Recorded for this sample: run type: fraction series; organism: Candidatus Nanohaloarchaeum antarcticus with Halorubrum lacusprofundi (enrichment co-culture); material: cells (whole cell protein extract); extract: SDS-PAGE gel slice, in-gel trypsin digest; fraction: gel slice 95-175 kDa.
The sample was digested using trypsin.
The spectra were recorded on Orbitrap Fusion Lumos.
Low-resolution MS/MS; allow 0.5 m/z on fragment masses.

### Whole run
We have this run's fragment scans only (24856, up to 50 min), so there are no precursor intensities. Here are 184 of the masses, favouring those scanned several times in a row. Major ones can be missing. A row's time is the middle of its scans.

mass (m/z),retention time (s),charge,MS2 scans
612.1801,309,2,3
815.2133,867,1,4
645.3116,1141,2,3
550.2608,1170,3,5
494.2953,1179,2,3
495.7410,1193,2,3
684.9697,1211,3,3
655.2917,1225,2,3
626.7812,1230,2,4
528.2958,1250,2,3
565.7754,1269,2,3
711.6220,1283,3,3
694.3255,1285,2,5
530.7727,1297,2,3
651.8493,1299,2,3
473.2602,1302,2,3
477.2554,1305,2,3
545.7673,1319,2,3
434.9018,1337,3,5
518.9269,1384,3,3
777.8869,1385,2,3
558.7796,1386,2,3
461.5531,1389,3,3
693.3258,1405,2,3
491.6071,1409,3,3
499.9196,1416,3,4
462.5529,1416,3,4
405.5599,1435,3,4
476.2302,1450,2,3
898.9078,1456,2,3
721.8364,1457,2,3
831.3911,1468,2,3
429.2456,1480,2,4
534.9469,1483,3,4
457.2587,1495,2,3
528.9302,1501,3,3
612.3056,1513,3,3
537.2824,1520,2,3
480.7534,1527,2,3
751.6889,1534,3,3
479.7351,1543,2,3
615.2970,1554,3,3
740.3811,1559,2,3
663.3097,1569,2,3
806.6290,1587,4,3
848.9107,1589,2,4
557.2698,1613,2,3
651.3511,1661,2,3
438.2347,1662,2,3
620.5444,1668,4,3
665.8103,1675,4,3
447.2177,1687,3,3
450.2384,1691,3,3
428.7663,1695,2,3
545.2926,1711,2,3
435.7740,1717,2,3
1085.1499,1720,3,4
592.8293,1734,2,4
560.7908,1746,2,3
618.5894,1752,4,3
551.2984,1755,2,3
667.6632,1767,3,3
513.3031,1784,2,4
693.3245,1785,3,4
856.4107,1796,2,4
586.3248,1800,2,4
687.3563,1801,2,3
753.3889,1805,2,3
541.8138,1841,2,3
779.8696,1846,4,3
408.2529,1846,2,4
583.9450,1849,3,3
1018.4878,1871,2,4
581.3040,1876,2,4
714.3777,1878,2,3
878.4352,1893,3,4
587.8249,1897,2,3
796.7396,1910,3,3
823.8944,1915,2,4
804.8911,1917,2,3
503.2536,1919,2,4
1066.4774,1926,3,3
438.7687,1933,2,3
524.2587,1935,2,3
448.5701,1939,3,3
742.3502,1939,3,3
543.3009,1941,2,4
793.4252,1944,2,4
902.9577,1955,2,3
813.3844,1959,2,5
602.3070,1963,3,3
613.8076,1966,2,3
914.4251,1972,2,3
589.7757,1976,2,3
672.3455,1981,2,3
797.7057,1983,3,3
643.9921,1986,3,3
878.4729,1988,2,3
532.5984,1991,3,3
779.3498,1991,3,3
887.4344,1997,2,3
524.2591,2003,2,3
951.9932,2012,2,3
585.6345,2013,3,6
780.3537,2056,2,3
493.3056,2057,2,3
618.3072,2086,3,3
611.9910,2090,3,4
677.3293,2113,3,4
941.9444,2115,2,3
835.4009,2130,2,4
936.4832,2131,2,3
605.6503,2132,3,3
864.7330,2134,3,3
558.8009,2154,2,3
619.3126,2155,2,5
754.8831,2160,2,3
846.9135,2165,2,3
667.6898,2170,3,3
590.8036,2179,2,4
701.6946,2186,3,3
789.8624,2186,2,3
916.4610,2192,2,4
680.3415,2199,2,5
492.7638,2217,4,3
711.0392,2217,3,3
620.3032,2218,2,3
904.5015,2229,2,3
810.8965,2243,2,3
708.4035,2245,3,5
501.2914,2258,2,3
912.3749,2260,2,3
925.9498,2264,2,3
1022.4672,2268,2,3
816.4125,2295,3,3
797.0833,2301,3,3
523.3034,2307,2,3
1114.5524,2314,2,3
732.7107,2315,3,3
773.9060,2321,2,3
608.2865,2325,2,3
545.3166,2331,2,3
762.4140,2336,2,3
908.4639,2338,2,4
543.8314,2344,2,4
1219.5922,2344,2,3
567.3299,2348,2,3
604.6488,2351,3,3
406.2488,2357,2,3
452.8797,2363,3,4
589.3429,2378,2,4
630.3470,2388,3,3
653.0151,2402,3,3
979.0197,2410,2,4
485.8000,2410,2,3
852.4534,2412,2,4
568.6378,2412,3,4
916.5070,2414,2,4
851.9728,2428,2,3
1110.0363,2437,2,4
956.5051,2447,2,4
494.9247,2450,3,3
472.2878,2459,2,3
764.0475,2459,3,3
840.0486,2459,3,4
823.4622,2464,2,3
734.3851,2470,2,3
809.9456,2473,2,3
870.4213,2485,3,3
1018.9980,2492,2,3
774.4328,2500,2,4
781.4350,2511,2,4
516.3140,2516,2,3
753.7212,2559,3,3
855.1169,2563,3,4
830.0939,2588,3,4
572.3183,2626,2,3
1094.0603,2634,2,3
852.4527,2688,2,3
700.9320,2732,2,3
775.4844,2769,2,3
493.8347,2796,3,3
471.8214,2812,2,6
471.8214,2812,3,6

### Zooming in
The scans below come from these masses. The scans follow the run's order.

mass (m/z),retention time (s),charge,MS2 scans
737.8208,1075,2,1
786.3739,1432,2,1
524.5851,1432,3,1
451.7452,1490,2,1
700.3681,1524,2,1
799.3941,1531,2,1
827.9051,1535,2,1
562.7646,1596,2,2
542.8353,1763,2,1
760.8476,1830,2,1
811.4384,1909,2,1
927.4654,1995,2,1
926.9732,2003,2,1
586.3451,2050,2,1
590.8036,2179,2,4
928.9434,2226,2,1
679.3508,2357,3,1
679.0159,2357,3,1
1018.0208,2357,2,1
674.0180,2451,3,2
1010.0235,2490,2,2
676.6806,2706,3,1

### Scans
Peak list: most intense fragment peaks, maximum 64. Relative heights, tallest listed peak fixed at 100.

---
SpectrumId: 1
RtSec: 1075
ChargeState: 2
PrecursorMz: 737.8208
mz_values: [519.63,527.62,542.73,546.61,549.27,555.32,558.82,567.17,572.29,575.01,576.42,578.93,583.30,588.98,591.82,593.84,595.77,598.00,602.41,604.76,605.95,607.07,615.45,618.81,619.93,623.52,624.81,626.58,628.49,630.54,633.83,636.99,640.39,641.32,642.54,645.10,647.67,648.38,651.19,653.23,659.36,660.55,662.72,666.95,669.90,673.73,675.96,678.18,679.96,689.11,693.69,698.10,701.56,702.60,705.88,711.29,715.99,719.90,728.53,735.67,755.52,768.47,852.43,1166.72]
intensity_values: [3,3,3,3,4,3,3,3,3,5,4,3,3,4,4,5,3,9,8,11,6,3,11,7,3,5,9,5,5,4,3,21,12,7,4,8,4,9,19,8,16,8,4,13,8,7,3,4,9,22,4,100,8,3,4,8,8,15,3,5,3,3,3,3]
Labelled peaks: -
Candidate peptides: unknown

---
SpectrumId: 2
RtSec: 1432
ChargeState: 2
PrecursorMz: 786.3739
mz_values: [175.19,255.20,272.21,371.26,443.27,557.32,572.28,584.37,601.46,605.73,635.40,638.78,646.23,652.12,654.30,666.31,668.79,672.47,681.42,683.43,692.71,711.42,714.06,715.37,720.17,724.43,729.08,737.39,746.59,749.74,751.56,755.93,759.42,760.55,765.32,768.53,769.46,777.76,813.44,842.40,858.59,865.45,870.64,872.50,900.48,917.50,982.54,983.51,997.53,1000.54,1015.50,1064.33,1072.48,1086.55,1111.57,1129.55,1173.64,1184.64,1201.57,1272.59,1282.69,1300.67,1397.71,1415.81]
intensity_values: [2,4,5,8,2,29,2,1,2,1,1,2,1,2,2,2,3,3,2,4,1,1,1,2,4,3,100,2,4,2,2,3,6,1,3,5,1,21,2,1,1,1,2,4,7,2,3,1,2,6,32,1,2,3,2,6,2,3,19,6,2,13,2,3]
Labelled peaks:
ion	m/z
y1	175.19
y2-NH3	255.20
y2	272.21
y3	371.26
b4	443.27
y5	557.32
b5	572.28
y6	672.47
b6-NH3	683.43
y13^2	729.08
y7	759.42
y7 13C	760.55
parent-H2O^2	777.76
b7	813.44
b8	900.48
y9-H2O	982.54
b9-H2O	997.53
y9	1000.54
b9	1015.50
b10	1072.48
y10	1129.55
a11	1173.64
b11-NH3	1184.64
b11	1201.57
a12	1272.59
b12	1300.67
b13	1397.71
Candidate peptides:
- DGNREQLSDGEVPR, 99%

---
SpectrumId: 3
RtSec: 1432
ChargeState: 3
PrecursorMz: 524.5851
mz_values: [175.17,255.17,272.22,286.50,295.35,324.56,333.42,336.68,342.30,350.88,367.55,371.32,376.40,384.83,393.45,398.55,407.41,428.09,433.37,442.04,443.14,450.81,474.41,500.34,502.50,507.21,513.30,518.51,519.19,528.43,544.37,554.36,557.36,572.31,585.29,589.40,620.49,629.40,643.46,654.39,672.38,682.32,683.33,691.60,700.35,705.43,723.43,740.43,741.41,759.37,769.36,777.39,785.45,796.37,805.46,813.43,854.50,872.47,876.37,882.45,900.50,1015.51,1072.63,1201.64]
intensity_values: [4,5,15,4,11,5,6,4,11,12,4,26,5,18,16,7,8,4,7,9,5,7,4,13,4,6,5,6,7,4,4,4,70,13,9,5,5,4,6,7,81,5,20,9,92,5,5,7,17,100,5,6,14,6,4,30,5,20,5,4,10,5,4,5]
Same neutral mass as scan 2, at another charge and at about the same time. The peaks in common include scan 2's b10, b11, y1, y2, y3, y5, y6 and y7.
Labelled peaks:
ion	m/z
y1	175.17
y2-NH3	255.17
y2	272.22
y6^2	336.68
b6^2	350.88
y3	371.32
b7^2	407.41
b8-H2O^2	442.04
b8^2	450.81
y4	500.34
b5-H2O	554.36
y5	557.36
b5	572.31
y11^2	643.46
y6-H2O	654.39
y6	672.38
b6-H2O	682.32
b6-NH3	683.33
y12-H2O^2	691.60
b6 or y12^2	700.35
y7-H2O	741.41
y7	759.37
a7	785.45
b7-NH3	796.37
b7	813.43
y8-H2O	854.50
y8	872.47
b8-H2O	882.45
b8	900.50
b9	1015.51
b10	1072.63
b11	1201.64
Candidate peptides:
- DGNREQLSDGEVPR, 99%

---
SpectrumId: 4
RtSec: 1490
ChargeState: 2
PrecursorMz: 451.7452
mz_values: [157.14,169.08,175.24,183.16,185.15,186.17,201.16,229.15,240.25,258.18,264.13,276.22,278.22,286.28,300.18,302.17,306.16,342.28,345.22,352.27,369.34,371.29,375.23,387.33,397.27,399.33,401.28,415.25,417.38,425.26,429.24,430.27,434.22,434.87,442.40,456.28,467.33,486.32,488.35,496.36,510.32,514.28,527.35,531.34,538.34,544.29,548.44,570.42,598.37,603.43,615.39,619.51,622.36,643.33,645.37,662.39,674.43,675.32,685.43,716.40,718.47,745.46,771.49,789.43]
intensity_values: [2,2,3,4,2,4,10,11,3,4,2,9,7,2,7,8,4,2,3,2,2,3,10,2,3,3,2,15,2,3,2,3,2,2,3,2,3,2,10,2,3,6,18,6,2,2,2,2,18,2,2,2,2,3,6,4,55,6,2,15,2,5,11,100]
Labelled peaks:
ion	m/z
a2	201.16
b2	229.15
y2	276.22
y3	375.23
b4-H2O	397.27
b4	415.25
y4	488.35
b5-H2O	510.32
y6	674.43
y6 13C	675.32
y7-H2O	771.49
y7	789.43
Candidate peptides:
- IDGELVEK, 90%

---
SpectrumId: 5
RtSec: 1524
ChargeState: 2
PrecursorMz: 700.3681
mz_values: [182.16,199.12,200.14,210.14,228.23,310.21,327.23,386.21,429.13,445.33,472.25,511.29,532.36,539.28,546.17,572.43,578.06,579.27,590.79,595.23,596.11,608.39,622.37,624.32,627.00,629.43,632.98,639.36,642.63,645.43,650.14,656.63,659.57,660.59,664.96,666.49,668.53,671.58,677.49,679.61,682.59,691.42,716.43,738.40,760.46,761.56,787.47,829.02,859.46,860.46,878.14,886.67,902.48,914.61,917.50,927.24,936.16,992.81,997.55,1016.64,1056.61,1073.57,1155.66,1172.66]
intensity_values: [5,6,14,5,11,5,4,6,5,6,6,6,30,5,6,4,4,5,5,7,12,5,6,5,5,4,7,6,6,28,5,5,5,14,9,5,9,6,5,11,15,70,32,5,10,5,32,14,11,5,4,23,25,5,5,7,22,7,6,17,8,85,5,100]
Labelled peaks:
ion	m/z
a2	200.14
b2-H2O	210.14
b2	228.23
b3-NH3	310.21
b3	327.23
y5	445.33
y6	532.36
y7	645.43
b7-H2O	666.49
parent-H2O^2	691.42
y8	716.43
b8-NH3	738.40
y9	787.47
y10	902.48
y11	1016.64
y12-NH3	1056.61
y12	1073.57
y13-NH3	1155.66
y13	1172.66
Candidate peptides:
- QVVGNDAAISAGAAR, 99%

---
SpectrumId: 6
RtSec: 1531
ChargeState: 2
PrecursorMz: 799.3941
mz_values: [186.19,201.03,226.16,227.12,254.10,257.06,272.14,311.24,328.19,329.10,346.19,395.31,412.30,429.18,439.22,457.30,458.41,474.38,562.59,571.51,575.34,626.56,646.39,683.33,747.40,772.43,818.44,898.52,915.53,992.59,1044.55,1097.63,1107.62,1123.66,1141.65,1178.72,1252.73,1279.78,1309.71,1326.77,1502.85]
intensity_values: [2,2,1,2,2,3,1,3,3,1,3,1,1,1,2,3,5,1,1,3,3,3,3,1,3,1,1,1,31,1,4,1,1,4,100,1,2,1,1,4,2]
Labelled peaks:
ion	m/z
b3-H2O	254.10
b3	272.14
b4-H2O	311.24
b5-H2O	439.22
y9^2	458.41
y11^2	571.51
y5	575.34
y12-H2O^2	626.56
y6	646.39
b7	683.33
y7	747.40
y9	915.53
y10	1044.55
y11-H2O	1123.66
y11	1141.65
y13	1326.77
Candidate peptides:
- EAAGQPEPATATIEGR, 99%

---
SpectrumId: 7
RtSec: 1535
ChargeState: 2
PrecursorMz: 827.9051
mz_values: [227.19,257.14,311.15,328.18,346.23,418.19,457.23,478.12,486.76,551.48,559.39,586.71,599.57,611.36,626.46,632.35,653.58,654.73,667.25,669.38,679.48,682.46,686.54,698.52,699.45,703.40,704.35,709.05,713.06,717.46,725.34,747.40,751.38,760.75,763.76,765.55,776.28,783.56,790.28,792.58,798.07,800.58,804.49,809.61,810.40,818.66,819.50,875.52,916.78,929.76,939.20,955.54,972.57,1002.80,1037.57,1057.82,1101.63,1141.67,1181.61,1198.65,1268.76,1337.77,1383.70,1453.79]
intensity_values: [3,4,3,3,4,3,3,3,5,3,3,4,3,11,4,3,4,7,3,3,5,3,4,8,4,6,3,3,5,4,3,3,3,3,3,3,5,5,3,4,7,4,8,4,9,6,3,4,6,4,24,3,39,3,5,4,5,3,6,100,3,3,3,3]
Relative to scan 6, this peptide measures about 57.02 Da heavier. Shifted by that mass: scan 6's y5 to 632.35, y6 to 703.40, y7 to 804.49, y9 to 972.57, y10 to 1101.63.
Labelled peaks:
ion	m/z
b4-H2O	311.15
y3	418.19
b5	457.23
y10^2	551.48
y5	632.35
y6	703.40
y6 13C	704.35
y7	804.49
y8	875.52
y9-NH3	955.54
y9	972.57
y10	1101.63
y11-NH3	1181.61
y11	1198.65
y13	1383.70
Candidate peptides:
- EAAGQPEPATATIE[+57.0215]GR, 70%

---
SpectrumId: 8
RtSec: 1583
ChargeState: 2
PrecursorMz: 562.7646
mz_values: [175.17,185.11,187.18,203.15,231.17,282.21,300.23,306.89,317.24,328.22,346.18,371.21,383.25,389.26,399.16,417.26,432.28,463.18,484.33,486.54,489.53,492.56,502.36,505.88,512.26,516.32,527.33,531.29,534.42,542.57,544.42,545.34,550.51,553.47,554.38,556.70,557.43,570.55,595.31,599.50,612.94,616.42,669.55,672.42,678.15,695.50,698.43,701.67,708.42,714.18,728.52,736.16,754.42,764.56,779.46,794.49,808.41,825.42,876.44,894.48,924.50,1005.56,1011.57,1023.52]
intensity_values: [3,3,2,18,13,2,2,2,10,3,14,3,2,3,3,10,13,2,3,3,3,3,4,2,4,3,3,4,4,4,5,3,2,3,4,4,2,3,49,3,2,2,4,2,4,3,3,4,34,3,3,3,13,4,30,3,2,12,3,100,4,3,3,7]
Labelled peaks:
ion	m/z
y1	175.17
a2	203.15
b2	231.17
y3-NH3	300.23
y3	317.24
b3-H2O	328.22
b3	346.18
a4	389.26
b4-H2O	399.16
b4	417.26
y4	432.28
y5	595.31
y6	708.42
y7	779.46
b7	808.41
y8-H2O	876.44
y8	894.48
y9-H2O	1005.56
y9	1023.52
Candidate peptides:
- TEDALYDAAR, 99%

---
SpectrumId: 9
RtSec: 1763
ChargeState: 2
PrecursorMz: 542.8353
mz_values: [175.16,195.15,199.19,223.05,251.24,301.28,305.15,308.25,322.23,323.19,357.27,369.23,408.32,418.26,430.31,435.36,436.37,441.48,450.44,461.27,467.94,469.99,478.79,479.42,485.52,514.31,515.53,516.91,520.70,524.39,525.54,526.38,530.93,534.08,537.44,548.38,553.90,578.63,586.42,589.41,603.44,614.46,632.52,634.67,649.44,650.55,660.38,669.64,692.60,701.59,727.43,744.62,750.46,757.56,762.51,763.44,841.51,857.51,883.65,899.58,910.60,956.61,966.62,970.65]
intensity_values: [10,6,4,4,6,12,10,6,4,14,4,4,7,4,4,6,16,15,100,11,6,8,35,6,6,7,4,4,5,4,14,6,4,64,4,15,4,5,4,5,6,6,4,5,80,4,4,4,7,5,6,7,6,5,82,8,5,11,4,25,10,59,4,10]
Labelled peaks:
ion	m/z
y1	175.16
y2-NH3 or b3-H2O	305.15
y2	322.23
b3	323.19
a4	408.32
y3	435.36
b4	436.37
y7-H2O^2	441.48
y7^2	450.44
y8^2	478.79
parent-H2O^2	534.08
b5	537.44
y4	548.38
y5	649.44
y6	762.51
y7	899.58
b8	910.60
y8	956.61
Candidate peptides:
- KGHLTLLFR, 99%

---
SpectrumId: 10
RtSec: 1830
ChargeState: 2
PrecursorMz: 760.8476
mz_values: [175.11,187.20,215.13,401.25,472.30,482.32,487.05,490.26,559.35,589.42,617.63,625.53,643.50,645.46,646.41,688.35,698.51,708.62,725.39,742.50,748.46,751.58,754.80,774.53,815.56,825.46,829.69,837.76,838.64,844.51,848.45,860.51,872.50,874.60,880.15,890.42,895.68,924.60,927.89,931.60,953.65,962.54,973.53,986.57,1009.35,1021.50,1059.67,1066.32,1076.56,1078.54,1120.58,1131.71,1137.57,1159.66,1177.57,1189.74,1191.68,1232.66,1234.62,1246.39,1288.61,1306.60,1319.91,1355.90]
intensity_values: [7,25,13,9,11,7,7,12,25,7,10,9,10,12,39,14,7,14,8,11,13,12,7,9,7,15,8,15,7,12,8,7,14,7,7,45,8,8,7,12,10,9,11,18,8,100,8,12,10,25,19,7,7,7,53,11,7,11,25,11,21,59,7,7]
Labelled peaks:
ion	m/z
y1	175.11
a2	187.20
b2	215.13
b4	401.25
a5 or y4-H2O	472.30
b5-H2O	482.32
y4	490.26
y6	646.41
y8-H2O	872.50
y8	890.42
y9	1021.50
y10	1120.58
y11-H2O	1159.66
y11	1177.57
y12-H2O	1288.61
y12	1306.60
Candidate peptides:
- TLEGVMEDGVAEDR, 99%

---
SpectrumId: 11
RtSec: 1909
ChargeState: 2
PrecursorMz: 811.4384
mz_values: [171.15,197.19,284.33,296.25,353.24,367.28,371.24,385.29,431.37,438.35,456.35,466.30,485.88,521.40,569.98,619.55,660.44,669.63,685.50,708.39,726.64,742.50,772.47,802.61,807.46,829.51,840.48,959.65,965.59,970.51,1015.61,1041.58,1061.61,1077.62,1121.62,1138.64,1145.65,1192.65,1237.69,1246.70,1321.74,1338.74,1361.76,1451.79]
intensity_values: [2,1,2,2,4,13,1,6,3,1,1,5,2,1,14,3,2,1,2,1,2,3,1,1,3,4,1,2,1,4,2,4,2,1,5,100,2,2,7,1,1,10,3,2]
Labelled peaks:
ion	m/z
b2	171.15
b3	284.33
b4-H2O	367.28
b4	385.29
y3	431.37
b5-H2O	466.30
y9^2	569.98
y10^2	619.55
y5	660.44
y6	807.46
y7	970.51
y8	1041.58
y9-NH3	1121.62
y9	1138.64
y10	1237.69
y11	1338.74
y12	1451.79
Candidate peptides:
- AVITVPAYFNDKQR, 99%

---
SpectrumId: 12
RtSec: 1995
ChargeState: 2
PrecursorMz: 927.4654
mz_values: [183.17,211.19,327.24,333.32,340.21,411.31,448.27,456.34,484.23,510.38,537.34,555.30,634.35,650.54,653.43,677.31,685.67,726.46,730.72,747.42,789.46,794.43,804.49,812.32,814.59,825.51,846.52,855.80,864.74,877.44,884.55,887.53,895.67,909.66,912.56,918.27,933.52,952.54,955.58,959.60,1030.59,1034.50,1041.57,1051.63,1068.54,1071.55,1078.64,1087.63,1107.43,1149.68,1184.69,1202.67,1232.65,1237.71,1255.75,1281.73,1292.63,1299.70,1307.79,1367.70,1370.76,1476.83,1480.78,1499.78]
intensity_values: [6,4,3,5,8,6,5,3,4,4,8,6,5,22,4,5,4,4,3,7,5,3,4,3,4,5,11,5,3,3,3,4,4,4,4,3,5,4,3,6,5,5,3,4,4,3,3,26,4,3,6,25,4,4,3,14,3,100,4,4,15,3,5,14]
Labelled peaks:
ion	m/z
a4	327.24
y3	333.32
y4	448.27
a5	456.34
b5	484.23
b6-H2O	537.34
b6	555.30
y13^2	650.54
y7	747.42
y8	846.52
b10-H2O	877.44
y9	959.60
y10	1030.59
y11	1087.63
y12-H2O	1184.69
y12	1202.67
y13-H2O	1281.73
y13	1299.70
y14	1370.76
y15	1499.78
Candidate peptides:
- GSPIEAPN[+0.9840]GAIVLADDTGR, 98%

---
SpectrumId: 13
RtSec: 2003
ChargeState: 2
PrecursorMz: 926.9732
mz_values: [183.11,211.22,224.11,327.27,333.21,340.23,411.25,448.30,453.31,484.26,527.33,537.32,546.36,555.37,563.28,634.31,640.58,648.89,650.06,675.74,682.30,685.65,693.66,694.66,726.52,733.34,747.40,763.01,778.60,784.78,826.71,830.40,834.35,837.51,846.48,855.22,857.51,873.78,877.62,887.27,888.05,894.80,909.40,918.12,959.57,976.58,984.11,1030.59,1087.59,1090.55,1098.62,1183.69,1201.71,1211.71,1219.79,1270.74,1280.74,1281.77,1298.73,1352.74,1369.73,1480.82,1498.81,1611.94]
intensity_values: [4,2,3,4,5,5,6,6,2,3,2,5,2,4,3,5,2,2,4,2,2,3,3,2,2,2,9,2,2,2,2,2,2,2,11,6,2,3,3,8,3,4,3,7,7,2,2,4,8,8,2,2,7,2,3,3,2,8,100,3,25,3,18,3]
Relative to scan 12, this peptide measures about 0.98 Da lighter. The peaks in common include scan 12's y3, y4, y7, y8, y9, y10, y11 and y13^2.
Labelled peaks:
ion	m/z
b3-H2O	224.11
a4	327.27
y3	333.21
y4	448.30
b5	484.26
a6	527.33
b6-H2O	537.32
y5-NH3	546.36
b6	555.37
y5	563.28
y13^2	650.06
y14^2	685.65
y7	747.40
y8	846.48
y17^2	855.22
parent-H2O^2	918.12
y9	959.57
y10	1030.59
y11	1087.59
y12-H2O	1183.69
b13	1219.79
y13-H2O	1280.74
y13-NH3	1281.77
y13	1298.73
y14-NH3	1352.74
y14	1369.73
y15-H2O	1480.82
y15	1498.81
y16	1611.94
Candidate peptides:
- GSPIEAPNGAIVLADDTGR, 99%

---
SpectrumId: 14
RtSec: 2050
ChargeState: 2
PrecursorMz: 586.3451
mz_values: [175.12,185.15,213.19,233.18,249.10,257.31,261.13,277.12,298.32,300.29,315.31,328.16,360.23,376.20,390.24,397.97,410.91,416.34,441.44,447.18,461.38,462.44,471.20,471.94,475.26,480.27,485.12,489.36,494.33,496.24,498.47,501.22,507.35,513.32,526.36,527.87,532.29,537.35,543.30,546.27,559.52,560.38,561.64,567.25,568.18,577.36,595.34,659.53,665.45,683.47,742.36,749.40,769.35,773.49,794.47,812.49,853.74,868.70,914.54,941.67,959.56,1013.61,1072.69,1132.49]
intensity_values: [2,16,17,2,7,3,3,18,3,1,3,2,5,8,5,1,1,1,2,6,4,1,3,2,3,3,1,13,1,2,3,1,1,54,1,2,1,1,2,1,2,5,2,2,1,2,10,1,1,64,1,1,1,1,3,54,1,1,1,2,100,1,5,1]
Labelled peaks:
ion	m/z
a2	185.15
b2	213.19
y5^2	257.31
b3	360.23
a4	461.38
b4-H2O	471.20
y9^2	480.27
b4	489.36
y5-NH3	496.24
y5	513.32
a5	560.38
y6-NH3	567.25
parent-H2O^2	577.36
y7	683.47
y8-H2O	794.47
y8	812.49
y9	959.56
y10	1072.69
Candidate peptides:
- VLFEVAPAVAR, 95%

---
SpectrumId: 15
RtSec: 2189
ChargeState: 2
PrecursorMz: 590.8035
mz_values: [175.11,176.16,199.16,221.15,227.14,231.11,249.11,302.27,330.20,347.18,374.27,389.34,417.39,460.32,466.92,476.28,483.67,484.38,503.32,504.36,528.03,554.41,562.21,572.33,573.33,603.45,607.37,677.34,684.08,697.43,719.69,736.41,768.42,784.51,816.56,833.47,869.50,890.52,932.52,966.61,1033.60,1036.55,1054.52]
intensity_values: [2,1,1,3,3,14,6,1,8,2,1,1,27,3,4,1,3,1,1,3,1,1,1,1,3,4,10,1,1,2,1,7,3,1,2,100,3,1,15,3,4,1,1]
Labelled peaks:
ion	m/z
y1	175.11
a2	221.15
b2-H2O	231.11
b2	249.11
b3-H2O or y3-NH3	330.20
y3	347.18
y7^2	417.39
y4	460.32
y8^2	466.92
y5	607.37
y6	736.41
y7	833.47
y8	932.52
y9	1033.60
Candidate peptides:
- FTVPEFLGDR, 99%

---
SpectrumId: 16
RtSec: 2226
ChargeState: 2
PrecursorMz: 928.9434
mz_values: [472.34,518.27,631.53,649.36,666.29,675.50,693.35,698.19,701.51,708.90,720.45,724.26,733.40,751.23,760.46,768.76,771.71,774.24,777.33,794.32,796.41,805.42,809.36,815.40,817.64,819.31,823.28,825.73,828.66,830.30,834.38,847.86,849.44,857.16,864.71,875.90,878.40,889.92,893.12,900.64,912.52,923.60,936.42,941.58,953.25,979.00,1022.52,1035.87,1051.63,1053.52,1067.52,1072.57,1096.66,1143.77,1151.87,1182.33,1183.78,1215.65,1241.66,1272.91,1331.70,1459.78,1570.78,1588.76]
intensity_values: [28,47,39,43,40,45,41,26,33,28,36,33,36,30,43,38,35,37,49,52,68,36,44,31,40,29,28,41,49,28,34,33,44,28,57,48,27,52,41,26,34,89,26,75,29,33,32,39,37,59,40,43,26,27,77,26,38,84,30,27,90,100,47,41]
Labelled peaks:
ion	m/z
y4	518.27
y5	631.53
y6 or y12^2	794.32
b7	805.42
y7	923.60
y9	1215.65
y11	1459.78
Candidate peptides:
- IGVQEDYEEYIEELK, 99%

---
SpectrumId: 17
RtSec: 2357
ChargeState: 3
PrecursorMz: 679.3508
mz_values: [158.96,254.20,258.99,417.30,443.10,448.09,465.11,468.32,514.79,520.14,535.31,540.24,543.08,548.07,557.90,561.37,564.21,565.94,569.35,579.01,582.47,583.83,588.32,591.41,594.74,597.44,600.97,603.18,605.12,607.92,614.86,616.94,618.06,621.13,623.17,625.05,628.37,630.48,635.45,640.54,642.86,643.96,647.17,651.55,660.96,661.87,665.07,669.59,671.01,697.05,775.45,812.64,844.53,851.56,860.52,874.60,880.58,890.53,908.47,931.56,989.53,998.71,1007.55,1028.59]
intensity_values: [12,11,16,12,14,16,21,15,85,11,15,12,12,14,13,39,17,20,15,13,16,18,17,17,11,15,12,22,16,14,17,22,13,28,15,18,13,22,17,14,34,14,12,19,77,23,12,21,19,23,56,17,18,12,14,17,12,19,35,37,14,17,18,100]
Labelled peaks:
ion	m/z
y10^2	514.79
y5	561.37
y13^2	642.86
y7	775.45
y8	874.60
b8	908.47
y9	931.56
b9-H2O	989.53
b9	1007.55
y10	1028.59
Candidate peptides:
- VLM[+15.9949]QDFTGVPGVVDLAAMR isolated at M+1, 99%

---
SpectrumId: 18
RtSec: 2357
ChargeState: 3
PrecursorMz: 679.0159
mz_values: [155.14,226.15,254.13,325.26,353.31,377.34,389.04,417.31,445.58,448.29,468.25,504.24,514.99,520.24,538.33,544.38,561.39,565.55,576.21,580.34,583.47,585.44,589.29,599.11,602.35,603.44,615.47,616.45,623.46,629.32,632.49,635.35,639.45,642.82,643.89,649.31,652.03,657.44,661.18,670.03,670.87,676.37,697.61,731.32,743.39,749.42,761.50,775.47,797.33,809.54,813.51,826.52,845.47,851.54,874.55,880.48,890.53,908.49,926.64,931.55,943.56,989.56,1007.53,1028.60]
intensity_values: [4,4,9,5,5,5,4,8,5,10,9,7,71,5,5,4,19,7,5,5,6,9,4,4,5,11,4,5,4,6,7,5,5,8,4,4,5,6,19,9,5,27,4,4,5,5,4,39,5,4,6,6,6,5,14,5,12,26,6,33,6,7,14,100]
Labelled peaks:
ion	m/z
y3	377.34
y4	448.29
y10^2	514.99
y5	561.39
b5	603.44
y6	676.37
y7	775.47
b7	851.54
y8	874.55
a8	880.48
b8-H2O	890.53
b8	908.49
y9	931.55
b9-H2O	989.56
b9	1007.53
y10	1028.60
Candidate peptides:
- VLM[+15.9949]QDFTGVPGVVDLAAMR, 99%

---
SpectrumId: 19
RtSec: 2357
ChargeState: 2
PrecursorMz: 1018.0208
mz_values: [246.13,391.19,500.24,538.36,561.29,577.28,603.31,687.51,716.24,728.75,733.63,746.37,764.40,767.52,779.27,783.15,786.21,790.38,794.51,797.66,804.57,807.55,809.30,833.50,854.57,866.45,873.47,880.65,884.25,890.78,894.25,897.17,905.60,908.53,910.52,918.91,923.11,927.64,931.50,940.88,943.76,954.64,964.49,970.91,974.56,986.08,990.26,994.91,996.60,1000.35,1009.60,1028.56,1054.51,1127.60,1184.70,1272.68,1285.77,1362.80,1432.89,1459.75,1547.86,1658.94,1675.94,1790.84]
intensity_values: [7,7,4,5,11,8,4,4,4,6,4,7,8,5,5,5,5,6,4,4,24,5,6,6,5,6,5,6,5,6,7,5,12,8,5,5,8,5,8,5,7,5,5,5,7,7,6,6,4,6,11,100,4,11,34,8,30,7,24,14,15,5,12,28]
Same neutral mass as scan 18, in a different charge state and at about the same time. The peaks in common include that scan's b5, b8, y5, y9 and y10.
Labelled peaks:
ion	m/z
y5	561.29
b5	603.31
b7-H2O	833.50
a8	880.65
b8	908.53
y9	931.50
y10	1028.56
y11	1127.60
y12	1184.70
y13	1285.77
y14	1432.89
y15	1547.86
y16	1675.94
Candidate peptides:
- VLM[+15.9949]QDFTGVPGVVDLAAMR, 99%

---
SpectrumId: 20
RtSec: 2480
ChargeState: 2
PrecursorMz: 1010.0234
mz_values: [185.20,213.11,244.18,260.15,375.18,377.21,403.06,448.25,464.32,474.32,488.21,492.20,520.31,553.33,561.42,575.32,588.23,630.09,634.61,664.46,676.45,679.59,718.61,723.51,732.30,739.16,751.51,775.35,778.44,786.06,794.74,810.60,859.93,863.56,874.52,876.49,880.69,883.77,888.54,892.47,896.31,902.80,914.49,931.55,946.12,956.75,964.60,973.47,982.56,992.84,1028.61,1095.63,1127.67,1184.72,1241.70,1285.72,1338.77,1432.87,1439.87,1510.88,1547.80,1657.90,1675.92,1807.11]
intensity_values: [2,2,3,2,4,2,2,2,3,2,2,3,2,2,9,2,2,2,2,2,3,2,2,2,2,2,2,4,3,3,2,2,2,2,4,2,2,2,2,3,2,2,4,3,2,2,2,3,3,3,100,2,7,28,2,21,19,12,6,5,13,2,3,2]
Compared with scan 18, this peptide measures about 15.99 Da lighter. Shared peaks include that scan's y3, y4, y5, y6, y7, y9 and y10. Shifted by that mass: that scan's b8 to 892.47.
Labelled peaks:
ion	m/z
a2	185.20
b2	213.11
y3	377.21
y4	448.25
y5	561.42
y6	676.45
y7	775.35
b8	892.47
y9-NH3	914.49
y9	931.55
b9-H2O	973.47
y10	1028.61
y12	1184.72
y13	1285.72
y14	1432.87
y15	1547.80
y16-H2O	1657.90
y16	1675.92
Candidate peptides:
- VLMQDFTGVPGVVDLAAMR, 99%

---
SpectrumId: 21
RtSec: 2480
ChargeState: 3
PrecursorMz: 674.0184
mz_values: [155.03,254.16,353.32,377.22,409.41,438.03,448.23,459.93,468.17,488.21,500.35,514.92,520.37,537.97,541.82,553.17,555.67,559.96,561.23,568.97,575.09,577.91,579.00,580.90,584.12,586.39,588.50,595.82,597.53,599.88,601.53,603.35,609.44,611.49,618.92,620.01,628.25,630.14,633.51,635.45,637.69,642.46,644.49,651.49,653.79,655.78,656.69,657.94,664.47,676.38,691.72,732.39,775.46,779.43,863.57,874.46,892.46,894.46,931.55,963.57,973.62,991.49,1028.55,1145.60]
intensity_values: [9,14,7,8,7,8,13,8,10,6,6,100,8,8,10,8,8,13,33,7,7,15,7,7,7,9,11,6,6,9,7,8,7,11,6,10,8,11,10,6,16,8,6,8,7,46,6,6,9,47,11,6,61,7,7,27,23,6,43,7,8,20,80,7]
Labelled peaks:
ion	m/z
y3	377.22
y4	448.23
y10^2	514.92
y5	561.23
y6	676.38
y7	775.46
y8	874.46
b8	892.46
y9	931.55
b9	991.49
y10	1028.55
b11	1145.60
Candidate peptides:
- VLMQDFTGVPGVVDLAAMR isolated at M+1, 99%

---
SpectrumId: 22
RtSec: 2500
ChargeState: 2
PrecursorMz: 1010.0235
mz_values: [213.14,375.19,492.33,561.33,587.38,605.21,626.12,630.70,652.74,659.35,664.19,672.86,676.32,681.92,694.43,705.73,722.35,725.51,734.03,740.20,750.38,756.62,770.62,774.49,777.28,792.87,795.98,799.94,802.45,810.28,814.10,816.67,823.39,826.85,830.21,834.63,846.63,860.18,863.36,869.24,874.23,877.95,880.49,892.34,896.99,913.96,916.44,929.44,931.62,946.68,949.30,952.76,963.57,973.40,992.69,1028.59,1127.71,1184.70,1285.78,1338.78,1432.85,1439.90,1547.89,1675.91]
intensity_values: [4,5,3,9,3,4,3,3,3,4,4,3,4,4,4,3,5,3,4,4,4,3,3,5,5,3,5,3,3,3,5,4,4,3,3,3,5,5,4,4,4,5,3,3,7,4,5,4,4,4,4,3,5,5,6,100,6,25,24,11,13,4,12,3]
The same precursor as scan 20 and at about the same time. Recurring here: scan 20's y6, y9, y10, y12, y13, y14, y15 and y16.
Labelled peaks:
ion	m/z
b2	213.14
y5	561.33
b5	587.38
y6-NH3	659.35
y6	676.32
y15^2	774.49
y9	931.62
a9	963.57
y10	1028.59
y12	1184.70
y13	1285.78
y14	1432.85
y15	1547.89
y16	1675.91
Candidate peptides:
- VLMQDFTGVPGVVDLAAMR, 99%

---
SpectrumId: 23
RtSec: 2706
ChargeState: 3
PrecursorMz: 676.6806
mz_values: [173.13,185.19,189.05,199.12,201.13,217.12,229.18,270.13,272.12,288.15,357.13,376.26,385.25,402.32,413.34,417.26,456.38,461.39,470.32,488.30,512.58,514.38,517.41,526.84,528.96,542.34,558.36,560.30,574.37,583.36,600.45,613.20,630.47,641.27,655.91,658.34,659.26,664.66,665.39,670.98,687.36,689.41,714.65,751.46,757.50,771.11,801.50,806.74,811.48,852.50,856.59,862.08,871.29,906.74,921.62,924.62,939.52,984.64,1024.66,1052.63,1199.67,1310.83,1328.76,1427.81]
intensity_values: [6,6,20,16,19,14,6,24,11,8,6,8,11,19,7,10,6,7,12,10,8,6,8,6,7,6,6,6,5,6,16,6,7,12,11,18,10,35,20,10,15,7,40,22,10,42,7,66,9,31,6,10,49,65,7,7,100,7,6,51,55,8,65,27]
Labelled peaks:
ion	m/z
a2	189.05
b2-H2O	199.12
b2	217.12
b3-H2O	270.13
b3	288.15
y6^2	376.26
y3-NH3	385.25
y3	402.32
b4	417.26
y8^2 or b5-H2O	470.32
b5	488.30
y13^3	514.38
y4	517.41
y9^2	526.84
b6-H2O	583.36
y10^2	600.45
b12-H2O^2	630.47
y11-H2O^2	655.91
y11^2 or y5	664.66
parent-H2O^3	670.98
y12^2	714.65
y6	751.46
y13^2	771.11
a8	801.50
y14^2	806.74
b8-H2O	811.48
y7	852.50
y15-H2O^2	862.08
y15^2	871.29
y16^2	906.74
y8-H2O	921.62
y8	939.52
y9	1052.63
y10	1199.67
y11	1328.76
y12	1427.81
Candidate peptides:
- DTAEALVEFLSTSFDVRK, 99%

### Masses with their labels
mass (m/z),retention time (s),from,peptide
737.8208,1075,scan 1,unassigned
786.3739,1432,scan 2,DGNREQLSDGEVPR
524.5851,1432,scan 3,DGNREQLSDGEVPR
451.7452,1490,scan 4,IDGELVEK
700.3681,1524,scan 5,QVVGNDAAISAGAAR
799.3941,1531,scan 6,EAAGQPEPATATIEGR
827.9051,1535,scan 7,EAAGQPEPATATIE[+57.0215]GR (uncertain)
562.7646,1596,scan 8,TEDALYDAAR
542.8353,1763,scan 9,KGHLTLLFR
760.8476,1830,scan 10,TLEGVMEDGVAEDR
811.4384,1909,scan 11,AVITVPAYFNDKQR
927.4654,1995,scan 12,GSPIEAPN[+0.9840]GAIVLADDTGR
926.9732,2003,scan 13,GSPIEAPNGAIVLADDTGR
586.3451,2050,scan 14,VLFEVAPAVAR
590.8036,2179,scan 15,FTVPEFLGDR
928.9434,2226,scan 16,IGVQEDYEEYIEELK
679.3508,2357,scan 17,VLM[+15.9949]QDFTGVPGVVDLAAMR isolated at M+1
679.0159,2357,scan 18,VLM[+15.9949]QDFTGVPGVVDLAAMR
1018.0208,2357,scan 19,VLM[+15.9949]QDFTGVPGVVDLAAMR
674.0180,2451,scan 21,VLMQDFTGVPGVVDLAAMR isolated at M+1
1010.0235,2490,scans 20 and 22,VLMQDFTGVPGVVDLAAMR
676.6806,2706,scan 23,DTAEALVEFLSTSFDVRK